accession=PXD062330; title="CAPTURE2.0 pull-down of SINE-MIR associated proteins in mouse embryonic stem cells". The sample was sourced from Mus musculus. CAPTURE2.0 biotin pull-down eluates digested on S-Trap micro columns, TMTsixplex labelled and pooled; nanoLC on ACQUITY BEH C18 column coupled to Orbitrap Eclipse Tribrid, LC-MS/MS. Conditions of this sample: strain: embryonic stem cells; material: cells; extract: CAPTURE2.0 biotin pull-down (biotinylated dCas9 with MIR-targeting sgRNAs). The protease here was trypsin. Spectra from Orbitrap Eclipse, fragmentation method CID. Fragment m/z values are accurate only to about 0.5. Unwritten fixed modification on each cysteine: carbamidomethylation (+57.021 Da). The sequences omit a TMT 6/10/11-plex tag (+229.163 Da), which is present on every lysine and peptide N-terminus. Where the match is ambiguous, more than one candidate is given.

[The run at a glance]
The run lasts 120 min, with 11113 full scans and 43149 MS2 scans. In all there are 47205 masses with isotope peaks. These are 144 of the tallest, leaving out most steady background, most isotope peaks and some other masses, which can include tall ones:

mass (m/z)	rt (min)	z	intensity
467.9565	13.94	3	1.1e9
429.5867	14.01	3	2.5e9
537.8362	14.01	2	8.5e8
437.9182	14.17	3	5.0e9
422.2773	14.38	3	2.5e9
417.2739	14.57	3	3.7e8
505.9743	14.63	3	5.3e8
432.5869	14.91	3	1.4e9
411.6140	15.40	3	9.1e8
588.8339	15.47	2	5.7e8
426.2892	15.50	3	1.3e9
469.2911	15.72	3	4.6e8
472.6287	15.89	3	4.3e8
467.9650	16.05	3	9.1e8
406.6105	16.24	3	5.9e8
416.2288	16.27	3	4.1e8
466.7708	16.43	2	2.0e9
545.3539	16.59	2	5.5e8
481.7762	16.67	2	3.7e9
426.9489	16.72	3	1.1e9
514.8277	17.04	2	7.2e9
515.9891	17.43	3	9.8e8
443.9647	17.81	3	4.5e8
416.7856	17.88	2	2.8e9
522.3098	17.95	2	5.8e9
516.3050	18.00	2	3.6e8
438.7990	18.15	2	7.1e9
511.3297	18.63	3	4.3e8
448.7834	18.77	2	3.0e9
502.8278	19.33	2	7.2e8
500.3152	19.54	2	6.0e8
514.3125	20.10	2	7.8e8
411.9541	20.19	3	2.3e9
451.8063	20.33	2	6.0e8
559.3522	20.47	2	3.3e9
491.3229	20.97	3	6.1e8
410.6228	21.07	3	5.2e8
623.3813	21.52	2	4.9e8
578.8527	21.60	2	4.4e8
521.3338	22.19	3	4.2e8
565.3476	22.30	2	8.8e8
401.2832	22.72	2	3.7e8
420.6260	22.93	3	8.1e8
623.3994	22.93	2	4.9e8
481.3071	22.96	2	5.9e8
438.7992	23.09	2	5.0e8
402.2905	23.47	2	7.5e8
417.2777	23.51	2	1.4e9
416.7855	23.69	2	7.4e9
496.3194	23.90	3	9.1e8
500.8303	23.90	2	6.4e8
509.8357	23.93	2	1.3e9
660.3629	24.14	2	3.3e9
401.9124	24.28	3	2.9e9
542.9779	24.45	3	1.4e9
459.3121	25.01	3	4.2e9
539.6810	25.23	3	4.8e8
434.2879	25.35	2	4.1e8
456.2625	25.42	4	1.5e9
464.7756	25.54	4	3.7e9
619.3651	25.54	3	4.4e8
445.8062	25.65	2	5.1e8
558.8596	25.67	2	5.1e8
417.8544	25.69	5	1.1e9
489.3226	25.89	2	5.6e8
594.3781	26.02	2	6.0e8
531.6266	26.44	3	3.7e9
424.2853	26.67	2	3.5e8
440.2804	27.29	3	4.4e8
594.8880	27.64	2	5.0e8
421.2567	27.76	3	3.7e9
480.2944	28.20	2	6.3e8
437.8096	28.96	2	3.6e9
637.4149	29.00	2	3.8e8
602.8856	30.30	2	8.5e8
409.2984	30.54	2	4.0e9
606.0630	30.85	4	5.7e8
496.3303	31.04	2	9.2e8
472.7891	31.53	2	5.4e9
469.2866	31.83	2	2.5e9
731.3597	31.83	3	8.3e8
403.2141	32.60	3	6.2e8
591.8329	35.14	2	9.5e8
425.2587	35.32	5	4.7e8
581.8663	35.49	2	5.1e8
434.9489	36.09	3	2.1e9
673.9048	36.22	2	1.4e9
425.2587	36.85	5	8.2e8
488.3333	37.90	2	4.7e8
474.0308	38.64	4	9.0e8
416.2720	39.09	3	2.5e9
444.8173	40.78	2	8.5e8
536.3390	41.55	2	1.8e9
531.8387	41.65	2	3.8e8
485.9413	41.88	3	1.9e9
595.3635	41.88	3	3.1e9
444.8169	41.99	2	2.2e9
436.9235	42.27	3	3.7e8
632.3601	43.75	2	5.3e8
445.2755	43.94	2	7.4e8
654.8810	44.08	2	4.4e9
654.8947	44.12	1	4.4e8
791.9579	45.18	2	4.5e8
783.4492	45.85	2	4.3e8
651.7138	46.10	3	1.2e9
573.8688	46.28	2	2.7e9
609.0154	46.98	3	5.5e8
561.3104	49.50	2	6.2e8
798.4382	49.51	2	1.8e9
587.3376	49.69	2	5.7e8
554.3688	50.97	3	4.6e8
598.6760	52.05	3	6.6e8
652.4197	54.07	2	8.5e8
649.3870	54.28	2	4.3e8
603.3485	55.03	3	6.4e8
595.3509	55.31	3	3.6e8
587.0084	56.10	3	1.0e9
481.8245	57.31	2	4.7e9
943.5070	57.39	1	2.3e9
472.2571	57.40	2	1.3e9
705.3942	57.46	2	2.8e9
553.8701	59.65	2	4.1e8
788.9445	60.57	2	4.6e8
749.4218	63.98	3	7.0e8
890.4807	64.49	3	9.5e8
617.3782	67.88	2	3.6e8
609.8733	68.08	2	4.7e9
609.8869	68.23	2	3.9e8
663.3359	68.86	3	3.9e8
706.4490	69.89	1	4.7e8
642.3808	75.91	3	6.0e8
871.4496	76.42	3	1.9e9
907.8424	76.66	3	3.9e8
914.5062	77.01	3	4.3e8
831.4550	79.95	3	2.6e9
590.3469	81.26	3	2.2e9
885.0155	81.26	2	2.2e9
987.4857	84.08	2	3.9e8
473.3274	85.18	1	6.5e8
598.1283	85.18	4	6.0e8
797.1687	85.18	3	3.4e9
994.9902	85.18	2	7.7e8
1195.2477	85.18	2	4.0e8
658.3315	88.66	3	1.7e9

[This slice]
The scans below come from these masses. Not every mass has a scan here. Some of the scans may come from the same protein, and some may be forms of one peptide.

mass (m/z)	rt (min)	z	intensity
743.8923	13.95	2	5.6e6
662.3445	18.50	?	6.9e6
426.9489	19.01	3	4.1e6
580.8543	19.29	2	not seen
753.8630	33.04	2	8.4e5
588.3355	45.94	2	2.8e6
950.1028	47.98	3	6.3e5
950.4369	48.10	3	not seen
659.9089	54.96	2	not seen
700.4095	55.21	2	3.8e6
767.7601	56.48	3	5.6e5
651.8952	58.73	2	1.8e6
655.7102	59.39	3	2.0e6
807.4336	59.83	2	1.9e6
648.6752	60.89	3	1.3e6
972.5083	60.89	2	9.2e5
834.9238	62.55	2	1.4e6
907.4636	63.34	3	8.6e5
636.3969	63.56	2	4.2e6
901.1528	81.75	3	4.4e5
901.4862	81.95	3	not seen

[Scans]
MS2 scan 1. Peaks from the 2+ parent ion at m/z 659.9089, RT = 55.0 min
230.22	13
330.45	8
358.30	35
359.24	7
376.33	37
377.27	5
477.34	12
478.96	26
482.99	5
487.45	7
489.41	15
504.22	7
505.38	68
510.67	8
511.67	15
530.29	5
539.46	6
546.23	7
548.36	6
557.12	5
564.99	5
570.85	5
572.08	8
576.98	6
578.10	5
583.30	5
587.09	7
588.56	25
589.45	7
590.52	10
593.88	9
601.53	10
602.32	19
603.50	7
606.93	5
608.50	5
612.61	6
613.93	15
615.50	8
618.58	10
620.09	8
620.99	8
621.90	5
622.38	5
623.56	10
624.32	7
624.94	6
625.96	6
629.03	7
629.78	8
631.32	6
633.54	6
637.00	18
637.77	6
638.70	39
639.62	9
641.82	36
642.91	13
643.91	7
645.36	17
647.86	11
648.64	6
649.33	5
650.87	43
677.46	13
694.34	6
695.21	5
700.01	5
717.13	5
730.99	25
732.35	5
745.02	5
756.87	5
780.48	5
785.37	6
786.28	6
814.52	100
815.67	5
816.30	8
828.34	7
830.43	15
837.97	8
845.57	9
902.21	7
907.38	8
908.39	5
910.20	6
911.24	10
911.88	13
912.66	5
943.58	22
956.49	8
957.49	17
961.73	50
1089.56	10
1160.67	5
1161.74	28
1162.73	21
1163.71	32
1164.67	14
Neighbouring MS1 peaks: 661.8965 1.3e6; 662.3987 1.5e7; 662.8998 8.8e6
Suggested sequence: QFPEVIK
Est. probability: 99%
Other contenders: n/a
Peaks accounted for: 376.33 = y1; 489.41 = y2; 588.56 = y3; 814.52 = y5; 961.73 = y6; 358.30 = b1; 505.38 = b2; 602.32 = b3; 830.43 = b5; 943.58 = b6; 477.34 = a2; 650.87 = prec-H2O^2; 359.24 = b1 M+1; 377.27 = y1 M+1; 589.45 = y3 M+1; 603.50 = b3 M+1; 815.67 = y5 M+1

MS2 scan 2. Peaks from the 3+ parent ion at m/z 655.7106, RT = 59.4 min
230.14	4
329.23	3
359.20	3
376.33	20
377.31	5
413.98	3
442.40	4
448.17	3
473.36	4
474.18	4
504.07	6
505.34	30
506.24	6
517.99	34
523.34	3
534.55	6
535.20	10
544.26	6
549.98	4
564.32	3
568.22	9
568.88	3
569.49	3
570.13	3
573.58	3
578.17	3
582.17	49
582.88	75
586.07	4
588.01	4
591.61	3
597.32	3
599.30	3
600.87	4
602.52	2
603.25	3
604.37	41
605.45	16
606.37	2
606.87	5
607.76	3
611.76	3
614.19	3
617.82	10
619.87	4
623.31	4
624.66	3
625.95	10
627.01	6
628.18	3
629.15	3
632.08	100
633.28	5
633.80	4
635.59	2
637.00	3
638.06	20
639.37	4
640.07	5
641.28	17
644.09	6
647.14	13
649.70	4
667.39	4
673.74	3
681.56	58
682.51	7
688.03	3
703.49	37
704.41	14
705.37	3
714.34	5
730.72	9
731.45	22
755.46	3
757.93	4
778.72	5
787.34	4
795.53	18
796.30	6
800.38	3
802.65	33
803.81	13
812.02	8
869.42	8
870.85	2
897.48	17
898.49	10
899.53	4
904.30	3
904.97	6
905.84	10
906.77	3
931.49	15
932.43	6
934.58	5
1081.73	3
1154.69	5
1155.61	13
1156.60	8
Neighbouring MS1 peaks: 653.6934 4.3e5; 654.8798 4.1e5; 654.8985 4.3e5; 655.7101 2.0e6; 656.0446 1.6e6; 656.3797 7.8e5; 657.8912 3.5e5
Suggested sequence: EPLWAAHEVVVEK
Est. probability: 99%
Other contenders: n/a
Peaks accounted for: 376.33 = y1; 505.34 = y2; 604.37 = y3; 703.49 = y4; 802.65 = y5; 931.49 = y6; 535.20 = y7^2; 359.20 = b1; 897.48 = b6; 517.99 = b7^2; 582.17 = b8^2; 632.08 = b9^2; 681.56 = b10^2; 730.72 = b11^2; 795.53 = b12^2; 377.31 = y1 M+1; 506.24 = y2 M+1; 605.45 = y3 M+1; 704.41 = y4 M+1; 803.81 = y5 M+1; 898.49 = b6 M+1; 932.43 = y6 M+1

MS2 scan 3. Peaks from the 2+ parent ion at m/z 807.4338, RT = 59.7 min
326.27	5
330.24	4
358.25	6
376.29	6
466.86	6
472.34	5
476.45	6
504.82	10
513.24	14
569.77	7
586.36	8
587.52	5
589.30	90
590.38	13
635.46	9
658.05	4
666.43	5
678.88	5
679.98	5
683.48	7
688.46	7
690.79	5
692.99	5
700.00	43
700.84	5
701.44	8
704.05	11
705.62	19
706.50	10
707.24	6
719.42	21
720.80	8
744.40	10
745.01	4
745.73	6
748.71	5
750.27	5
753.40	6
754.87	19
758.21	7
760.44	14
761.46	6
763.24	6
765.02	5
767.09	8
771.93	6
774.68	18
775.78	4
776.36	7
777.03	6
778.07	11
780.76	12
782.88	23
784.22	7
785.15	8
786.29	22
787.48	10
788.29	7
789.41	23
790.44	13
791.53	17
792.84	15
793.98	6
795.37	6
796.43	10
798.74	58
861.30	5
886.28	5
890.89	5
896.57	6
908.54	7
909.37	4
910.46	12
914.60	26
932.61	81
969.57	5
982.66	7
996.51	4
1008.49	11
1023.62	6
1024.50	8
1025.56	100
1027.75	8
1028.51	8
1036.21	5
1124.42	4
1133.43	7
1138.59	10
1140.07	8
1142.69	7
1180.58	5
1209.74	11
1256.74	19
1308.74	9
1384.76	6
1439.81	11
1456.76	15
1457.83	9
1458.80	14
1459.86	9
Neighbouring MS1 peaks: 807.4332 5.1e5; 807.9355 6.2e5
Suggested sequence: QNNNPLDLAVMR
Est. probability: 99%
Other contenders: n/a
Peaks accounted for: 476.45 = y4; 589.30 = y5; 914.60 = y8; 1028.51 = y9; 1142.69 = y10; 1256.74 = y11; 358.25 = b1; 472.34 = b2; 586.36 = b3; 910.46 = b6; 1025.56 = b7; 1138.59 = b8; 1209.74 = b9; 1308.74 = b10; 1439.81 = b11; 896.57 = y8-H2O; 1008.49 = b7-NH3; 330.24 = a1; 798.74 = prec-H2O^2; 590.38 = y5 M+1

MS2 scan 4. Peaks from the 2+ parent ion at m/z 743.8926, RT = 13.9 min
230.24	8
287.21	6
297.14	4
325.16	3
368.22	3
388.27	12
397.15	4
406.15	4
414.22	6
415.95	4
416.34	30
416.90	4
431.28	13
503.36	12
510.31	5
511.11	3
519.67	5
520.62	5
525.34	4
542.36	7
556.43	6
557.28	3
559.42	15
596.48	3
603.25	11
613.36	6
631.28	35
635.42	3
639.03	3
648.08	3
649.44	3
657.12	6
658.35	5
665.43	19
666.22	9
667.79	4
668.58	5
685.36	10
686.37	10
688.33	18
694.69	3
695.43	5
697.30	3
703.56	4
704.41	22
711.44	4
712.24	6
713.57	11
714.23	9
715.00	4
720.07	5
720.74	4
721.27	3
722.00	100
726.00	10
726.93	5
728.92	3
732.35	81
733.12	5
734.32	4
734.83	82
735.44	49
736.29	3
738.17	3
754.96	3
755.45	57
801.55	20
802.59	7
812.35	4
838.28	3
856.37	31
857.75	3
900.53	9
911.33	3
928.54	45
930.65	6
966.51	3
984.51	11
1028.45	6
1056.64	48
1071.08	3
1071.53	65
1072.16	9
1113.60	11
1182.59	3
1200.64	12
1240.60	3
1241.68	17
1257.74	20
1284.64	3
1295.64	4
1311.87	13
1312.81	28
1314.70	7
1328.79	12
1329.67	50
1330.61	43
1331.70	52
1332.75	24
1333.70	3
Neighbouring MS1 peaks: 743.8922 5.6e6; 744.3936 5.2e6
Suggested sequence: GESQTPVQGQAR
Est. probability: 99%
Other contenders: n/a
Peaks accounted for: 431.28 = y4; 559.42 = y5; 755.45 = y7; 856.37 = y8; 984.51 = y9; 1071.53 = y10; 1200.64 = y11; 287.21 = b1; 416.34 = b2; 503.36 = b3; 631.28 = b4; 732.35 = b5; 928.54 = b7; 1056.64 = b8; 1113.60 = b9; 1241.68 = b10; 1312.81 = b11; 414.22 = y4-NH3; 542.36 = y5-NH3; 966.51 = y9-H2O; 1182.59 = y11-H2O; 613.36 = b4-H2O; 714.23 = b5-H2O; 812.35 = b6-NH3; 1295.64 = b11-NH3; 388.27 = a2; 603.25 = a4; 704.41 = a5; 801.55 = a6; 900.53 = a7; 734.83 = prec-H2O^2

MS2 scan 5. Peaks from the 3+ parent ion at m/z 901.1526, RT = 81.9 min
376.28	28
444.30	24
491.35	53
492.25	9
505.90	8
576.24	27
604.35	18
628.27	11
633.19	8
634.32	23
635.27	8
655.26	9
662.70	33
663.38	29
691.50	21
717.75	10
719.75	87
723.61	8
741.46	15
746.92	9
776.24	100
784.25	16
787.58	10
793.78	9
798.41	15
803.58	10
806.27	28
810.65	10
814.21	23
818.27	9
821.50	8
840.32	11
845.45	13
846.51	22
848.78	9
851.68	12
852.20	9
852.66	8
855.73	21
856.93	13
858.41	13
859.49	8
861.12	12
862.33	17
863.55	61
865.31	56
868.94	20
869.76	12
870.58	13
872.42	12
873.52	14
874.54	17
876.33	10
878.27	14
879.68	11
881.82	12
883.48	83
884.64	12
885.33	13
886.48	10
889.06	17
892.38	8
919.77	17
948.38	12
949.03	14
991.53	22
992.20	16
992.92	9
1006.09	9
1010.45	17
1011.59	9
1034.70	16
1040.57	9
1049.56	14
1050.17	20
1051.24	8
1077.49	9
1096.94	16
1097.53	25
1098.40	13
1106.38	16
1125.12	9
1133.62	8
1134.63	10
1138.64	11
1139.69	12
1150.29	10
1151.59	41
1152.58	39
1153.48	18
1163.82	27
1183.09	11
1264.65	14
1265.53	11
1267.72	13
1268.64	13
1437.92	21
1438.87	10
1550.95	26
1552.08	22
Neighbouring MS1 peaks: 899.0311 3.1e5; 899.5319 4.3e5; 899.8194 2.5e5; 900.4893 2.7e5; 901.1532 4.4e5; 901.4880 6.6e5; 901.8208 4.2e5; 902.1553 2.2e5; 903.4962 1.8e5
Suggested sequence: DVPSLGVLQEGLLCQGDSLDK
Est. probability: 99%
Other contenders: n/a
Peaks accounted for: 376.28 = y1; 491.35 = y2; 604.35 = y3; 691.50 = y4; 863.55 = y6; 991.53 = y7; 1151.59 = y8; 1264.65 = y9; 444.30 = b2; 741.46 = b5; 798.41 = b6; 1138.64 = b9; 1267.72 = b10; 634.32 = b10^2; 662.70 = b11^2; 1437.92 = b12; 719.75 = b12^2; 1550.95 = b13; 776.24 = b13^2; 1006.09 = b17^2; 1049.56 = b18^2; 1106.38 = b19^2; 1163.82 = b20^2; 845.45 = y6-H2O; 1133.62 = y8-H2O; 723.61 = b5-H2O; 846.51 = y13^2 or y6-NH3; 492.25 = y2 M+1; 1265.53 = y9 M+1; 1268.64 = b10 M+1; 1438.87 = b12 M+1; 1552.08 = b13 M+1

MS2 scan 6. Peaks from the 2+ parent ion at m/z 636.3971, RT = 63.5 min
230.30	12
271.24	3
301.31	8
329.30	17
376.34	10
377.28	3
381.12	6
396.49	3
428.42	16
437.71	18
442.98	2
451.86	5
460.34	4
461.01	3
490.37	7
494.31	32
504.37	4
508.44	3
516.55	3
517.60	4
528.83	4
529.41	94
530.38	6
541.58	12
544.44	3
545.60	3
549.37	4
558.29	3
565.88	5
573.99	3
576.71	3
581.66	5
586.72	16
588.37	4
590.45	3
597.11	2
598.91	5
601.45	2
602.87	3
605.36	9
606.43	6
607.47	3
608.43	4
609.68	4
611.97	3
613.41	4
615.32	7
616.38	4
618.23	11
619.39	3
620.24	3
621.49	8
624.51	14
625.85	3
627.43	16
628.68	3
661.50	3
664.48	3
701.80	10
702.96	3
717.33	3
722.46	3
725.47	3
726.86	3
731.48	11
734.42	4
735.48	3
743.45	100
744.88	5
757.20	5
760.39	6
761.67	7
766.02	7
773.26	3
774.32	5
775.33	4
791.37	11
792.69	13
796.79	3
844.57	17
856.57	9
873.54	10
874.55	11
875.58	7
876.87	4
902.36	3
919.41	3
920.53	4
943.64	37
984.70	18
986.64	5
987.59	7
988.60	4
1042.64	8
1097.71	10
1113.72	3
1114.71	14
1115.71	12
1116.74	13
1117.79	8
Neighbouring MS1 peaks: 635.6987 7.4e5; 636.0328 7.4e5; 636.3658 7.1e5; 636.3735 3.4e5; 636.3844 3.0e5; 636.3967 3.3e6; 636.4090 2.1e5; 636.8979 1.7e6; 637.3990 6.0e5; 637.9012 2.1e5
Suggested sequence: VVLSDLQIR
Est. probability: 99%
Other contenders: n/a
Peaks accounted for: 529.41 = y4; 731.48 = y6; 844.57 = y7; 943.64 = y8; 329.30 = b1; 428.42 = b2; 541.58 = b3; 743.45 = b5; 856.57 = b6; 984.70 = b7; 1097.71 = b8; 271.24 = y2-NH3; 725.47 = b5-H2O; 301.31 = a1; 530.38 = y4 M+1

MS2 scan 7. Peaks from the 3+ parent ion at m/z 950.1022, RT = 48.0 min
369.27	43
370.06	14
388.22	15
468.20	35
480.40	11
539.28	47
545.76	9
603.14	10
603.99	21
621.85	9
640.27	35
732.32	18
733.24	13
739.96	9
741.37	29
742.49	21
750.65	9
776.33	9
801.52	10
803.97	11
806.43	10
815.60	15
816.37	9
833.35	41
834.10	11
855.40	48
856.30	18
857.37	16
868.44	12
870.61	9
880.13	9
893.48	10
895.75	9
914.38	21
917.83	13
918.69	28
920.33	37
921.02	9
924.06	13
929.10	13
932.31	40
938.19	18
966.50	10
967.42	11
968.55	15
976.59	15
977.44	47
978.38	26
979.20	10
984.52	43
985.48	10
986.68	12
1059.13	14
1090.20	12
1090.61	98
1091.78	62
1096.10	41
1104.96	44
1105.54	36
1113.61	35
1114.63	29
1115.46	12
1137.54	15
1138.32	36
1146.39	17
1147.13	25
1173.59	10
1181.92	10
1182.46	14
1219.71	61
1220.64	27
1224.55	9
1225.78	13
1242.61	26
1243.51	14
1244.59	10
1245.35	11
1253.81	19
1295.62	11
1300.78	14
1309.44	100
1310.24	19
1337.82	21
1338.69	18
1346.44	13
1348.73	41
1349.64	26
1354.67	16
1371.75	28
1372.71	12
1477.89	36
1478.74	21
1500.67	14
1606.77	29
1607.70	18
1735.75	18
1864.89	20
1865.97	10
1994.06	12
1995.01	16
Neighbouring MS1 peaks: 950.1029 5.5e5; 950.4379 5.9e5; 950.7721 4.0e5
Suggested sequence: IMEETSGIEEEEEEENTTAVHGR
Est. probability: 99%
Other contenders: n/a
Peaks accounted for: 369.27 = y3; 468.20 = y4; 539.28 = y5; 640.27 = y6; 741.37 = y7; 855.40 = y8; 984.52 = y9; 1113.61 = y10; 1242.61 = y11; 621.85 = y11^2; 1371.75 = y12; 1500.67 = y13; 815.60 = y14^2; 880.13 = y15^2; 1059.13 = y19^2; 1253.81 = y22^2; 732.32 = b4; 833.35 = b5; 920.33 = b6; 977.44 = b7; 1090.61 = b8; 1219.71 = b9; 1348.73 = b10; 1477.89 = b11; 1606.77 = b12; 803.97 = b12^2; 1735.75 = b13; 868.44 = b13^2; 1864.89 = b14; 1994.06 = b15; 1104.96 = b17^2; 1309.44 = b21^2; 1337.82 = b22^2; 966.50 = y9-H2O; 967.42 = y9-NH3; 924.06 = b14-H2O^2; 1096.10 = b17-H2O^2; 856.30 = y8 M+1; 978.38 = b7 M+1; 985.48 = y9 M+1; 1091.78 = b8 M+1; 1114.63 = y10 M+1; 1220.64 = b9 M+1; 1243.51 = y11 M+1; 1349.64 = b10 M+1; 1372.71 = y12 M+1; 1478.74 = b11 M+1; 1607.70 = b12 M+1; 1865.97 = b14 M+1; 1995.01 = b15 M+1

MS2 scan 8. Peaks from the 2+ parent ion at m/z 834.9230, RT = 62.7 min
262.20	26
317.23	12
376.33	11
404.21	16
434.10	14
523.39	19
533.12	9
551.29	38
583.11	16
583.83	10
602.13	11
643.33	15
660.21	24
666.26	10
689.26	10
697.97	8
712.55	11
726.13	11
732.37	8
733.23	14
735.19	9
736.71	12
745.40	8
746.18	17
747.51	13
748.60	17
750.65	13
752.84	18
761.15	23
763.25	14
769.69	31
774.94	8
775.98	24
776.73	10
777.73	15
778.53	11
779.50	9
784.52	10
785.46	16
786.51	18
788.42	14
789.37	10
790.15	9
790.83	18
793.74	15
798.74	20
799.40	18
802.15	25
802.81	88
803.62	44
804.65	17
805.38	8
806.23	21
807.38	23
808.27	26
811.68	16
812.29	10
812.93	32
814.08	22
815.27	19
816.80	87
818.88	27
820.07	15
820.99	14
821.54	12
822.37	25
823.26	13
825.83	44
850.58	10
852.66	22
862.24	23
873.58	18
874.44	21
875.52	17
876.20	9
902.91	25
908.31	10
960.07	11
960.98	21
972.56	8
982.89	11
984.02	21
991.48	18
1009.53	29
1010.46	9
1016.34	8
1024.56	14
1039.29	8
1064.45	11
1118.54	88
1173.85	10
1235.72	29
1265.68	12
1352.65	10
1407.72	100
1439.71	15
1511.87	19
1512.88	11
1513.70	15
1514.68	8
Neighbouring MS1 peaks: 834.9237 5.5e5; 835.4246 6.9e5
Suggested sequence: SSFPLTFPEGDSR
Est. probability: 99%
Other contenders: n/a
Peaks accounted for: 262.20 = y2; 434.10 = y4; 660.21 = y6; 807.38 = y7; 908.31 = y8; 1118.54 = y10; 1265.68 = y11; 1352.65 = y12; 317.23 = b1; 404.21 = b2; 551.29 = b3; 1009.53 = b7; 1235.72 = b9; 1407.72 = b11; 991.48 = b7-H2O; 523.39 = a3; 825.83 = prec-H2O^2; 1010.46 = b7 M+1

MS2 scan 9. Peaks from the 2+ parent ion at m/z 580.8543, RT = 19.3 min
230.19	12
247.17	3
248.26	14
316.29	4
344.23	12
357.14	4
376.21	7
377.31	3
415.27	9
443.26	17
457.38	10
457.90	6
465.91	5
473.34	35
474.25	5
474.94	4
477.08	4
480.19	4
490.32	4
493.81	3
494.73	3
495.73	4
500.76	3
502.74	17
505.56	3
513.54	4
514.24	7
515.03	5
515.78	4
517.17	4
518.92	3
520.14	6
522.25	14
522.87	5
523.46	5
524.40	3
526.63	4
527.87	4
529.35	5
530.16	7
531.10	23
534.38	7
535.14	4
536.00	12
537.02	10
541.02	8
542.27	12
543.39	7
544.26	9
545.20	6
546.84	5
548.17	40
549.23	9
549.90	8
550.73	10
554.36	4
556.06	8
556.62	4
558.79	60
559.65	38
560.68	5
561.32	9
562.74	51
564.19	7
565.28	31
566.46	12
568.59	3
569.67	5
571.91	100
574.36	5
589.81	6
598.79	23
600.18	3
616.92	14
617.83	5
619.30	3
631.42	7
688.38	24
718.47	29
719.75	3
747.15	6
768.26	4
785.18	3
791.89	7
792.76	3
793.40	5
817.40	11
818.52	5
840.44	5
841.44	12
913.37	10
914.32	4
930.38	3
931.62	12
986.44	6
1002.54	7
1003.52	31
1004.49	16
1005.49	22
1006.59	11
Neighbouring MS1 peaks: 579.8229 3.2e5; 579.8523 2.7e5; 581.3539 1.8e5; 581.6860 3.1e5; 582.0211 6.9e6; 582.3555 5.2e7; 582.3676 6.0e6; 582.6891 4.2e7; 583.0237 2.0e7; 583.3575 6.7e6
Suggested sequence: NVSSAPK
Est. probability: 95%
Other contenders: n/a
Peaks accounted for: 376.21 = y1; 473.34 = y2; 544.26 = y3; 631.42 = y4; 718.47 = y5; 817.40 = y6; 344.23 = b1; 443.26 = b2; 688.38 = b5; 415.27 = a2; 571.91 = prec-H2O^2; 474.25 = y2 M+1; 818.52 = y6 M+1

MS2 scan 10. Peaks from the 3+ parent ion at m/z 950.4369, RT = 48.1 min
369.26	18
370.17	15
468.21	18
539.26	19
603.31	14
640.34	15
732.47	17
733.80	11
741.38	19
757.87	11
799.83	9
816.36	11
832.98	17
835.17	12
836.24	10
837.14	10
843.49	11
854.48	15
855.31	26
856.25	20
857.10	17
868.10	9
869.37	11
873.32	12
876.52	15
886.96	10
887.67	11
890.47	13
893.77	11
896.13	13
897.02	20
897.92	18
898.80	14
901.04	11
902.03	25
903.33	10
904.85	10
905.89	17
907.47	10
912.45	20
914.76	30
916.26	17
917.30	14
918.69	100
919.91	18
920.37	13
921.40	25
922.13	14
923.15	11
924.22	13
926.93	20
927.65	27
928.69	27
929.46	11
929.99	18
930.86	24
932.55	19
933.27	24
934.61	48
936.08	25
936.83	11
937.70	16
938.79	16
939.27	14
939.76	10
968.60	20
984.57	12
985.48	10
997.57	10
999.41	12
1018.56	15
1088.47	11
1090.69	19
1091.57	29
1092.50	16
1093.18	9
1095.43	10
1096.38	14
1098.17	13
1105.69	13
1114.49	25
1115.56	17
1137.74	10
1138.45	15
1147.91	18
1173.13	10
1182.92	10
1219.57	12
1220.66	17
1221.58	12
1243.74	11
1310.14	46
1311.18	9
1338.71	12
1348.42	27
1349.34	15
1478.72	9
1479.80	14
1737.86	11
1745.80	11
Suggested sequence: IMEETSGIEEEEEEENTTAVHGR via the M+1 peak
Est. probability: 90%
Other contenders: IMEETSGIEEEEEEEN[Deamidated]TTAVHGR (prob. 5%)
Peaks accounted for under the best match: 369.26 = y3; 468.21 = y4; 539.26 = y5; 640.34 = y6; 741.38 = y7; 855.31 = y8; 984.57 = y9; 603.31 = b3; 732.47 = b4; 920.37 = b6; 1090.69 = b8; 1219.57 = b9; 997.57 = b15^2; 1095.43 = y10-H2O

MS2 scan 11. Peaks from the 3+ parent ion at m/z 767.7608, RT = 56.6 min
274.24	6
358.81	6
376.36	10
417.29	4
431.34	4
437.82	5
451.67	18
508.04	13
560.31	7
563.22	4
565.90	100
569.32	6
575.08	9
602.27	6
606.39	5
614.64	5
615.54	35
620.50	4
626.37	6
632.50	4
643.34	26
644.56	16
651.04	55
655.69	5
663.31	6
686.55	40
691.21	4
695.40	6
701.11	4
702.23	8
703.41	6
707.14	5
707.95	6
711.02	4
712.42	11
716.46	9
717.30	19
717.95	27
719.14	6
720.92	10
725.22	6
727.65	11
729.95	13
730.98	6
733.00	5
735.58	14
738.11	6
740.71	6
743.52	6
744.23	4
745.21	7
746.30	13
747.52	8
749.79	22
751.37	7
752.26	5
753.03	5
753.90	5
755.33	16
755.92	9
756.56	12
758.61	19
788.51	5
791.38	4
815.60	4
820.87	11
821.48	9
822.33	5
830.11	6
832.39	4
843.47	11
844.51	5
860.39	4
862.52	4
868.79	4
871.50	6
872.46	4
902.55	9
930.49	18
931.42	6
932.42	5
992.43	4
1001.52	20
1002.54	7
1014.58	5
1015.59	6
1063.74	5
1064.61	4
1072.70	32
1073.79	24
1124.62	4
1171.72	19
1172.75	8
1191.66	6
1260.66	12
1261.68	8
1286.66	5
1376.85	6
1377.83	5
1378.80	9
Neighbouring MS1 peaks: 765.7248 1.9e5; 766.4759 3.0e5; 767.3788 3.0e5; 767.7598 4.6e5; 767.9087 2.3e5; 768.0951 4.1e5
Suggested sequence: KEGEIDVAASSIPELER
Est. probability: 99%
Other contenders: n/a
Peaks accounted for: 417.29 = y3; 643.34 = y5; 843.47 = y7; 930.49 = y8; 1001.52 = y9; 1072.70 = y10; 1171.72 = y11; 1286.66 = y12; 716.46 = b2; 902.55 = b4; 451.67 = b4^2; 1015.59 = b5; 565.90 = b6^2; 615.54 = b7^2; 651.04 = b8^2; 686.55 = b9^2; 729.95 = b10^2; 830.11 = b12^2; 626.37 = y5-NH3; 755.92 = y14-H2O^2; 720.92 = b10-H2O^2; 844.51 = y7 M+1; 931.42 = y8 M+1; 1002.54 = y9 M+1; 1073.79 = y10 M+1; 1172.75 = y11 M+1

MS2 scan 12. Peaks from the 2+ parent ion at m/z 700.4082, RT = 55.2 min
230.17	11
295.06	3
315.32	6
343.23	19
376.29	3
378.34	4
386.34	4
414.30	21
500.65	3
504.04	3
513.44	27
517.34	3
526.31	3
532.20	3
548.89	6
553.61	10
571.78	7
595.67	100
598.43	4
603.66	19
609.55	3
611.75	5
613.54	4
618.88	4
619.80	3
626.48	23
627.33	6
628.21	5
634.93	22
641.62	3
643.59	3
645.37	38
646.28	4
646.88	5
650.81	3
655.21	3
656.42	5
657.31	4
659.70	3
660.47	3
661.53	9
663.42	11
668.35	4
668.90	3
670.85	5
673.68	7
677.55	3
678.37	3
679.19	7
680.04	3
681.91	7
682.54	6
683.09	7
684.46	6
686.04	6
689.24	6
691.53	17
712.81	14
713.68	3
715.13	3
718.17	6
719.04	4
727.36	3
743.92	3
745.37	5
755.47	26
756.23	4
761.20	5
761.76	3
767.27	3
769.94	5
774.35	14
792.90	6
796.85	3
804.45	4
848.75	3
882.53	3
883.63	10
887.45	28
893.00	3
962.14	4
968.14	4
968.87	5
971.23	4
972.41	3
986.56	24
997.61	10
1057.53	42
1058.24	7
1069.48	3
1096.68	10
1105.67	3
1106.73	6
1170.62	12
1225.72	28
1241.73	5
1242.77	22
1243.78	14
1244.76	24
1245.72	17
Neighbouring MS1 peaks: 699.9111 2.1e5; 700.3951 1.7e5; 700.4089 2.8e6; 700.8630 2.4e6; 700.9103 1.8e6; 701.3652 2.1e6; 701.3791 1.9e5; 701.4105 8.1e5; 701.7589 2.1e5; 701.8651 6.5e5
Suggested sequence: LAVLEQNVER
Est. probability: 99%
Other contenders: n/a
Peaks accounted for: 517.34 = y4; 645.37 = y5; 774.35 = y6; 887.45 = y7; 986.56 = y8; 1057.53 = y9; 343.23 = b1; 414.30 = b2; 513.44 = b3; 626.48 = b4; 755.47 = b5; 883.63 = b6; 997.61 = b7; 1096.68 = b8; 1225.72 = b9; 315.32 = a1; 386.34 = a2; 598.43 = a4; 691.53 = prec-H2O^2; 646.28 = y5 M+1

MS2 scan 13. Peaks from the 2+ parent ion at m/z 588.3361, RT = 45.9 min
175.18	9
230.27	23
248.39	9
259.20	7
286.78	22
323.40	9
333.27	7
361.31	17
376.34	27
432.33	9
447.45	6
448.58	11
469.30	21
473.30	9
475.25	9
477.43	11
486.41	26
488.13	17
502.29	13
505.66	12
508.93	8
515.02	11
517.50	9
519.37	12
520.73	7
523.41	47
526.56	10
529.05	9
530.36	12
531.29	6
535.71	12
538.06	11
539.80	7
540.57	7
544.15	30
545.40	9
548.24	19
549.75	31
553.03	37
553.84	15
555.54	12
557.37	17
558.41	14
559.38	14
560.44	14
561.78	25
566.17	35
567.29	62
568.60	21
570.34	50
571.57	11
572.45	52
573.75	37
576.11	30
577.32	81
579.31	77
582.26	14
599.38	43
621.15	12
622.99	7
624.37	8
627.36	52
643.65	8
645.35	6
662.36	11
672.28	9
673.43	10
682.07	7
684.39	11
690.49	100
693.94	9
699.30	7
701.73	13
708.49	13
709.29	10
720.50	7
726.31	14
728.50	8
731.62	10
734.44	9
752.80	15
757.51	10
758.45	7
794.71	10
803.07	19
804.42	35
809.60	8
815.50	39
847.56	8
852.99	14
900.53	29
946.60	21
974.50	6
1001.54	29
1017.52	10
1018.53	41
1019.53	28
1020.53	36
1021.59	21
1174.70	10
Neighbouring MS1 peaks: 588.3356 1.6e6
Suggested sequence: MSEIPLTR
Est. probability: 99%
Other contenders: n/a
Peaks accounted for: 175.18 = y1; 486.41 = y4; 599.38 = y5; 728.50 = y6; 815.50 = y7; 361.31 = b1; 577.32 = b3; 690.49 = b4; 900.53 = b6; 1001.54 = b7; 259.20 = y2-NH3; 469.30 = y4-NH3; 333.27 = a1; 579.31 = prec-H2O^2

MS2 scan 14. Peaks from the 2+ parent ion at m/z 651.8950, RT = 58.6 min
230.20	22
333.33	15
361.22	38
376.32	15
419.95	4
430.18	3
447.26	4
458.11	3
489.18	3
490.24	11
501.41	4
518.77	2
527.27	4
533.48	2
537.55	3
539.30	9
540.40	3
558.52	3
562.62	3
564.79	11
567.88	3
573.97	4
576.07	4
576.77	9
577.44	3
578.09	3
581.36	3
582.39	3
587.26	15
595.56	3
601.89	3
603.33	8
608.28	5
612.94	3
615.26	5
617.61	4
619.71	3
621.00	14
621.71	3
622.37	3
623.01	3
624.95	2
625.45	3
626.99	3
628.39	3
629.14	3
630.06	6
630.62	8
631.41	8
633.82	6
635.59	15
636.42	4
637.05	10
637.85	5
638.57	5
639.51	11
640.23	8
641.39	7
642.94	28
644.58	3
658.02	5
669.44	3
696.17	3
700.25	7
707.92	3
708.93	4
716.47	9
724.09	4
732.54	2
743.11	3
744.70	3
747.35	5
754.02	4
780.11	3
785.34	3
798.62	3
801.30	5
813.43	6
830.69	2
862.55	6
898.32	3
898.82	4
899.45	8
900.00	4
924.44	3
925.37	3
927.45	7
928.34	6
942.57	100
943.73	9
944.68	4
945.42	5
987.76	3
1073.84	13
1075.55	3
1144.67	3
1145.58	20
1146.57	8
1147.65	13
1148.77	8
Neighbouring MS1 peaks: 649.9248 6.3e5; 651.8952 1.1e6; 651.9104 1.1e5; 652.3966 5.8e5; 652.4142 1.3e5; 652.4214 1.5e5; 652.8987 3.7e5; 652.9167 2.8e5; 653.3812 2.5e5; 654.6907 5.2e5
Suggested sequence: MPELLNK
Est. probability: 95%
Other contenders: n/a
Peaks accounted for: 376.32 = y1; 490.24 = y2; 603.33 = y3; 716.47 = y4; 942.57 = y6; 361.22 = b1; 587.26 = b3; 813.43 = b5; 927.45 = b6; 333.33 = a1; 430.18 = a2; 642.94 = prec-H2O^2; 943.73 = y6 M+1

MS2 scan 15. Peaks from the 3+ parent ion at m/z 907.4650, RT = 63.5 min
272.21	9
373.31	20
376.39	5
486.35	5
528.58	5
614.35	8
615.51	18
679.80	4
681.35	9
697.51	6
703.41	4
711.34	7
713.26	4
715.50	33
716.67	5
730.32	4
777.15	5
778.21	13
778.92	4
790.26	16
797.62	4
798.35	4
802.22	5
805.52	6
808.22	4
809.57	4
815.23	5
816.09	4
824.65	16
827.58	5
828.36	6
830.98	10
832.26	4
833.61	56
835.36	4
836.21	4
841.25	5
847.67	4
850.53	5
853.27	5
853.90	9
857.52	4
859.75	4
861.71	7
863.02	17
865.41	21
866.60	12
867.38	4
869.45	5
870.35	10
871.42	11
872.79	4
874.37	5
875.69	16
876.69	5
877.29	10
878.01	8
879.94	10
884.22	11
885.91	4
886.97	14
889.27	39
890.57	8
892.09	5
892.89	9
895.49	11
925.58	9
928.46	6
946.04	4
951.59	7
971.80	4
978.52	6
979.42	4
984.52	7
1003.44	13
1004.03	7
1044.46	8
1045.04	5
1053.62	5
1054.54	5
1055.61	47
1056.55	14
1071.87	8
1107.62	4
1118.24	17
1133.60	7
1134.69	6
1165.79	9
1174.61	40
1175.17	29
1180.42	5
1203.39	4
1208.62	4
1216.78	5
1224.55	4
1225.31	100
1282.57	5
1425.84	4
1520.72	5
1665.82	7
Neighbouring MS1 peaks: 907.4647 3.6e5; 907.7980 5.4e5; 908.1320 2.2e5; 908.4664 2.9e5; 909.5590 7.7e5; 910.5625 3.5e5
Suggested sequence: ALLSTPN[Deamidated]GAPDGTSTEISYEITPR
Est. probability: 95%
Other contenders: n/a
Peaks accounted for: 272.21 = y2; 373.31 = y3; 486.35 = y4; 615.51 = y5; 778.21 = y6; 865.41 = y7; 978.52 = y8; 1107.62 = y9; 1208.62 = y10; 1665.82 = y15; 833.61 = y15^2; 1003.44 = y19^2; 614.35 = b4; 715.50 = b5; 984.52 = b8; 1055.61 = b9; 1425.84 = b13; 928.46 = b17^2; 1053.62 = b19^2; 1118.24 = b20^2; 1174.61 = b21^2; 1225.31 = b22^2; 824.65 = y15-H2O^2; 697.51 = b5-H2O; 863.02 = b16-H2O^2; 1044.46 = b19-H2O^2; 1165.79 = b21-H2O^2; 716.67 = b5 M+1; 866.60 = y7 M+1; 979.42 = y8 M+1; 1056.55 = b9 M+1

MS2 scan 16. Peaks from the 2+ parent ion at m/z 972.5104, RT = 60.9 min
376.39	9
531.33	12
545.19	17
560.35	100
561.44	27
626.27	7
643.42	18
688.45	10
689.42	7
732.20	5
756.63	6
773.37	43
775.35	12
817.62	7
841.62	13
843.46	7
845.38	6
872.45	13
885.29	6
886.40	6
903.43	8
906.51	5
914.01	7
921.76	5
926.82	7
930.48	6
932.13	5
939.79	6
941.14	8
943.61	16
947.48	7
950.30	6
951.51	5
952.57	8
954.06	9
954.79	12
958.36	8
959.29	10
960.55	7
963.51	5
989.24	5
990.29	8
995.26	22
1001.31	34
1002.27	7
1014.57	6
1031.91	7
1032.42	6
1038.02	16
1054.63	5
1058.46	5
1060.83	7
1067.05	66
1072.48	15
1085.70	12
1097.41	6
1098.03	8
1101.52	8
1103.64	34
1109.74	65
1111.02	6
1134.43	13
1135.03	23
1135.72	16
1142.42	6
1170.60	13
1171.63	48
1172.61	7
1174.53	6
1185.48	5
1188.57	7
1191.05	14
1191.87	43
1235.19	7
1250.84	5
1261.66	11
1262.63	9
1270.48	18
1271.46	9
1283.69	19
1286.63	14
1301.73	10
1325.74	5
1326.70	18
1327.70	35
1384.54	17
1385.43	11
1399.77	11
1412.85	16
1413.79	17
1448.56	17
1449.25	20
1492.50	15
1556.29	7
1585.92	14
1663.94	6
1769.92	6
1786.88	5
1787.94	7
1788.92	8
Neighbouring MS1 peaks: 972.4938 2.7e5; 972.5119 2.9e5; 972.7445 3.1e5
Against scan 11, this peptide measures about 357.25 Da lighter. The peaks in common include scan 11's y5, y7, y8, y9, y10, y11 and y12. Shifted by that mass: that scan's b4 to 545.19 (b3 here).
Suggested sequence: EGEIDVAASSIPELER
Est. probability: 99%
Other contenders: n/a
Peaks accounted for: 643.42 = y5; 843.46 = y7; 930.48 = y8; 1001.31 = y9; 1072.48 = y10; 1171.63 = y11; 1286.63 = y12; 1399.77 = y13; 1585.92 = y15; 545.19 = b3; 773.37 = b5; 872.45 = b6; 943.61 = b7; 1014.57 = b8; 1101.52 = b9; 1188.57 = b10; 1301.73 = b11; 1769.92 = b15; 626.27 = y5-NH3; 1054.63 = y10-H2O; 1170.60 = b10-H2O; 1283.69 = b11-H2O; 963.51 = prec-H2O^2; 1002.27 = y9 M+1; 1172.61 = y11 M+1

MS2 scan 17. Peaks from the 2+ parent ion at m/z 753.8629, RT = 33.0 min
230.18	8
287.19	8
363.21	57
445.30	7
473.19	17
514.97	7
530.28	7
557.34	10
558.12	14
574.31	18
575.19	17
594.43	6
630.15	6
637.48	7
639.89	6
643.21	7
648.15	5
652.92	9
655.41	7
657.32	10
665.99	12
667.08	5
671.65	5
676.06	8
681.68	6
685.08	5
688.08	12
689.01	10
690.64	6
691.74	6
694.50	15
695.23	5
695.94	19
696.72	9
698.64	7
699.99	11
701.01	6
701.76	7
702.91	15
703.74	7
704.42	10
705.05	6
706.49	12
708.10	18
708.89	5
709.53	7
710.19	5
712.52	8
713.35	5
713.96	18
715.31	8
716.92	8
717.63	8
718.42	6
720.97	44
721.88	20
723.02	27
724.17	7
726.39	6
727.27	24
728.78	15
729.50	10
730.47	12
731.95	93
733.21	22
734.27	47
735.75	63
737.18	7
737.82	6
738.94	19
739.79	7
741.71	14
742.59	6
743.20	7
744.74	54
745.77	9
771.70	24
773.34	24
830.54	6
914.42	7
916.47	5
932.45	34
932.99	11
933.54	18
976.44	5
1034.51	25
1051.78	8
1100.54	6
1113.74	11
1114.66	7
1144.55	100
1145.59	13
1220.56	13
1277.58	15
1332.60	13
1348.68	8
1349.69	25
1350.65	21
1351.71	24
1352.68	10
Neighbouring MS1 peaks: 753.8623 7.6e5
Suggested sequence: GWTCPTPDSTR
Est. probability: 99%
Other contenders: n/a
Peaks accounted for: 363.21 = y3; 773.34 = y7; 1034.51 = y9; 1220.56 = y10; 287.19 = b1; 473.19 = b2; 574.31 = b3; 734.27 = b4; 932.45 = b6; 1144.55 = b8; 1332.60 = b10; 916.47 = y8-NH3; 914.42 = b6-H2O; 445.30 = a2; 744.74 = prec-H2O^2; 1145.59 = b8 M+1

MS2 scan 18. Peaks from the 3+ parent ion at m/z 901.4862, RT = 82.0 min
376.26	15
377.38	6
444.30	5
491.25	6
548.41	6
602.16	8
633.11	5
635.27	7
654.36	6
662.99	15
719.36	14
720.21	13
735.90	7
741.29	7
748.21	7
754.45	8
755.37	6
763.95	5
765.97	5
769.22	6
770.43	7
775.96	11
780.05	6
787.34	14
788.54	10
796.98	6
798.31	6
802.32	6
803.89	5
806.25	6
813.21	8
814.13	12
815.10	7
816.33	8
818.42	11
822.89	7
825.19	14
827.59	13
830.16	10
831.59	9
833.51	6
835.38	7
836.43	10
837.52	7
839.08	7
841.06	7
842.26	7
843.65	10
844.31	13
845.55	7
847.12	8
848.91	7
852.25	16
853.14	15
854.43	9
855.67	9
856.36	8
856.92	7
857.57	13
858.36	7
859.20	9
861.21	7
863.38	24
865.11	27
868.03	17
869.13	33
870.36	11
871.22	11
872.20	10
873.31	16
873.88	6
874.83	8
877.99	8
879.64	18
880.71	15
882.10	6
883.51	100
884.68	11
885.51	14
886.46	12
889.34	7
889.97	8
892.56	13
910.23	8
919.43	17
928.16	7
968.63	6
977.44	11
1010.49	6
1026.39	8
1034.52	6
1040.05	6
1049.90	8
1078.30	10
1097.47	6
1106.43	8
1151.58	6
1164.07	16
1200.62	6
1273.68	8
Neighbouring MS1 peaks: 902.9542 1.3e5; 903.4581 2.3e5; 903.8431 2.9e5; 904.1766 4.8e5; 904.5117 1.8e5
Suggested sequence: DVPSLGVLQEGLLCQGDSLDK via the M+1 peak
Est. probability: 90%
Other contenders: n/a
Peaks accounted for: 376.26 = y1; 491.25 = y2; 863.38 = y6; 1151.58 = y8; 444.30 = b2; 741.29 = b5; 798.31 = b6; 1010.49 = b8; 662.99 = b11^2; 719.36 = b12^2; 775.96 = b13^2; 856.36 = b14^2; 1049.90 = b18^2; 1164.07 = b20^2

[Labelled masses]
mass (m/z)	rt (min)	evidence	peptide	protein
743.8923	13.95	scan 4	GESQTPVQGQAR	Baz2a
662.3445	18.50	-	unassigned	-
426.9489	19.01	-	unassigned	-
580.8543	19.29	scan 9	NVSSAPK	Baz2a
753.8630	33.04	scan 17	GWTCPTPDSTR	Baz2a
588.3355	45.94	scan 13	MSEIPLTR	Baz2a
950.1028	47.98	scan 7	IMEETSGIEEEEEEENTTAVHGR	Baz2a
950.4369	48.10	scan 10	IMEETSGIEEEEEEENTTAVHGR via the M+1 peak	Baz2a
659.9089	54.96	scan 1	QFPEVIK	Baz2a
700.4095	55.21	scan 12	LAVLEQNVER	Baz2a
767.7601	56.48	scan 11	KEGEIDVAASSIPELER	Baz2a
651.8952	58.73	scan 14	MPELLNK	Baz2a
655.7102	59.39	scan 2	EPLWAAHEVVVEK	Baz2a
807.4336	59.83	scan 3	QNNNPLDLAVMR	Baz2a
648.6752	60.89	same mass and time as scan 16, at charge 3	EGEIDVAASSIPELER	Baz2a
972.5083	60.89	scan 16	EGEIDVAASSIPELER	Baz2a
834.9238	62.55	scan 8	SSFPLTFPEGDSR	Baz2a
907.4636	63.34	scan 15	ALLSTPN[Deamidated]GAPDGTSTEISYEITPR	Baz2a
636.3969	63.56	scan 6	VVLSDLQIR	Baz2a
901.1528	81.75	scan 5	DVPSLGVLQEGLLCQGDSLDK	Baz2a
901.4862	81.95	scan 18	DVPSLGVLQEGLLCQGDSLDK via the M+1 peak	Baz2a

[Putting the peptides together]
- Scans 1, 2, 3, 4, 5, 6, 7, 8, 9, 10, 11, 12, 13, 14, 15, 16, 17 and 18: 16 peptides of Bromodomain adjacent to zinc finger domain protein 2A (Baz2a, Q91YE5). These scans cover residues 506-512, 581-587, 673-679, 716-727, 866-886, 918-925, 1037-1059, 1063-1079, 1514-1533, 1564-1585, 1590-1626 and 1733-1745 of its 1889 residues.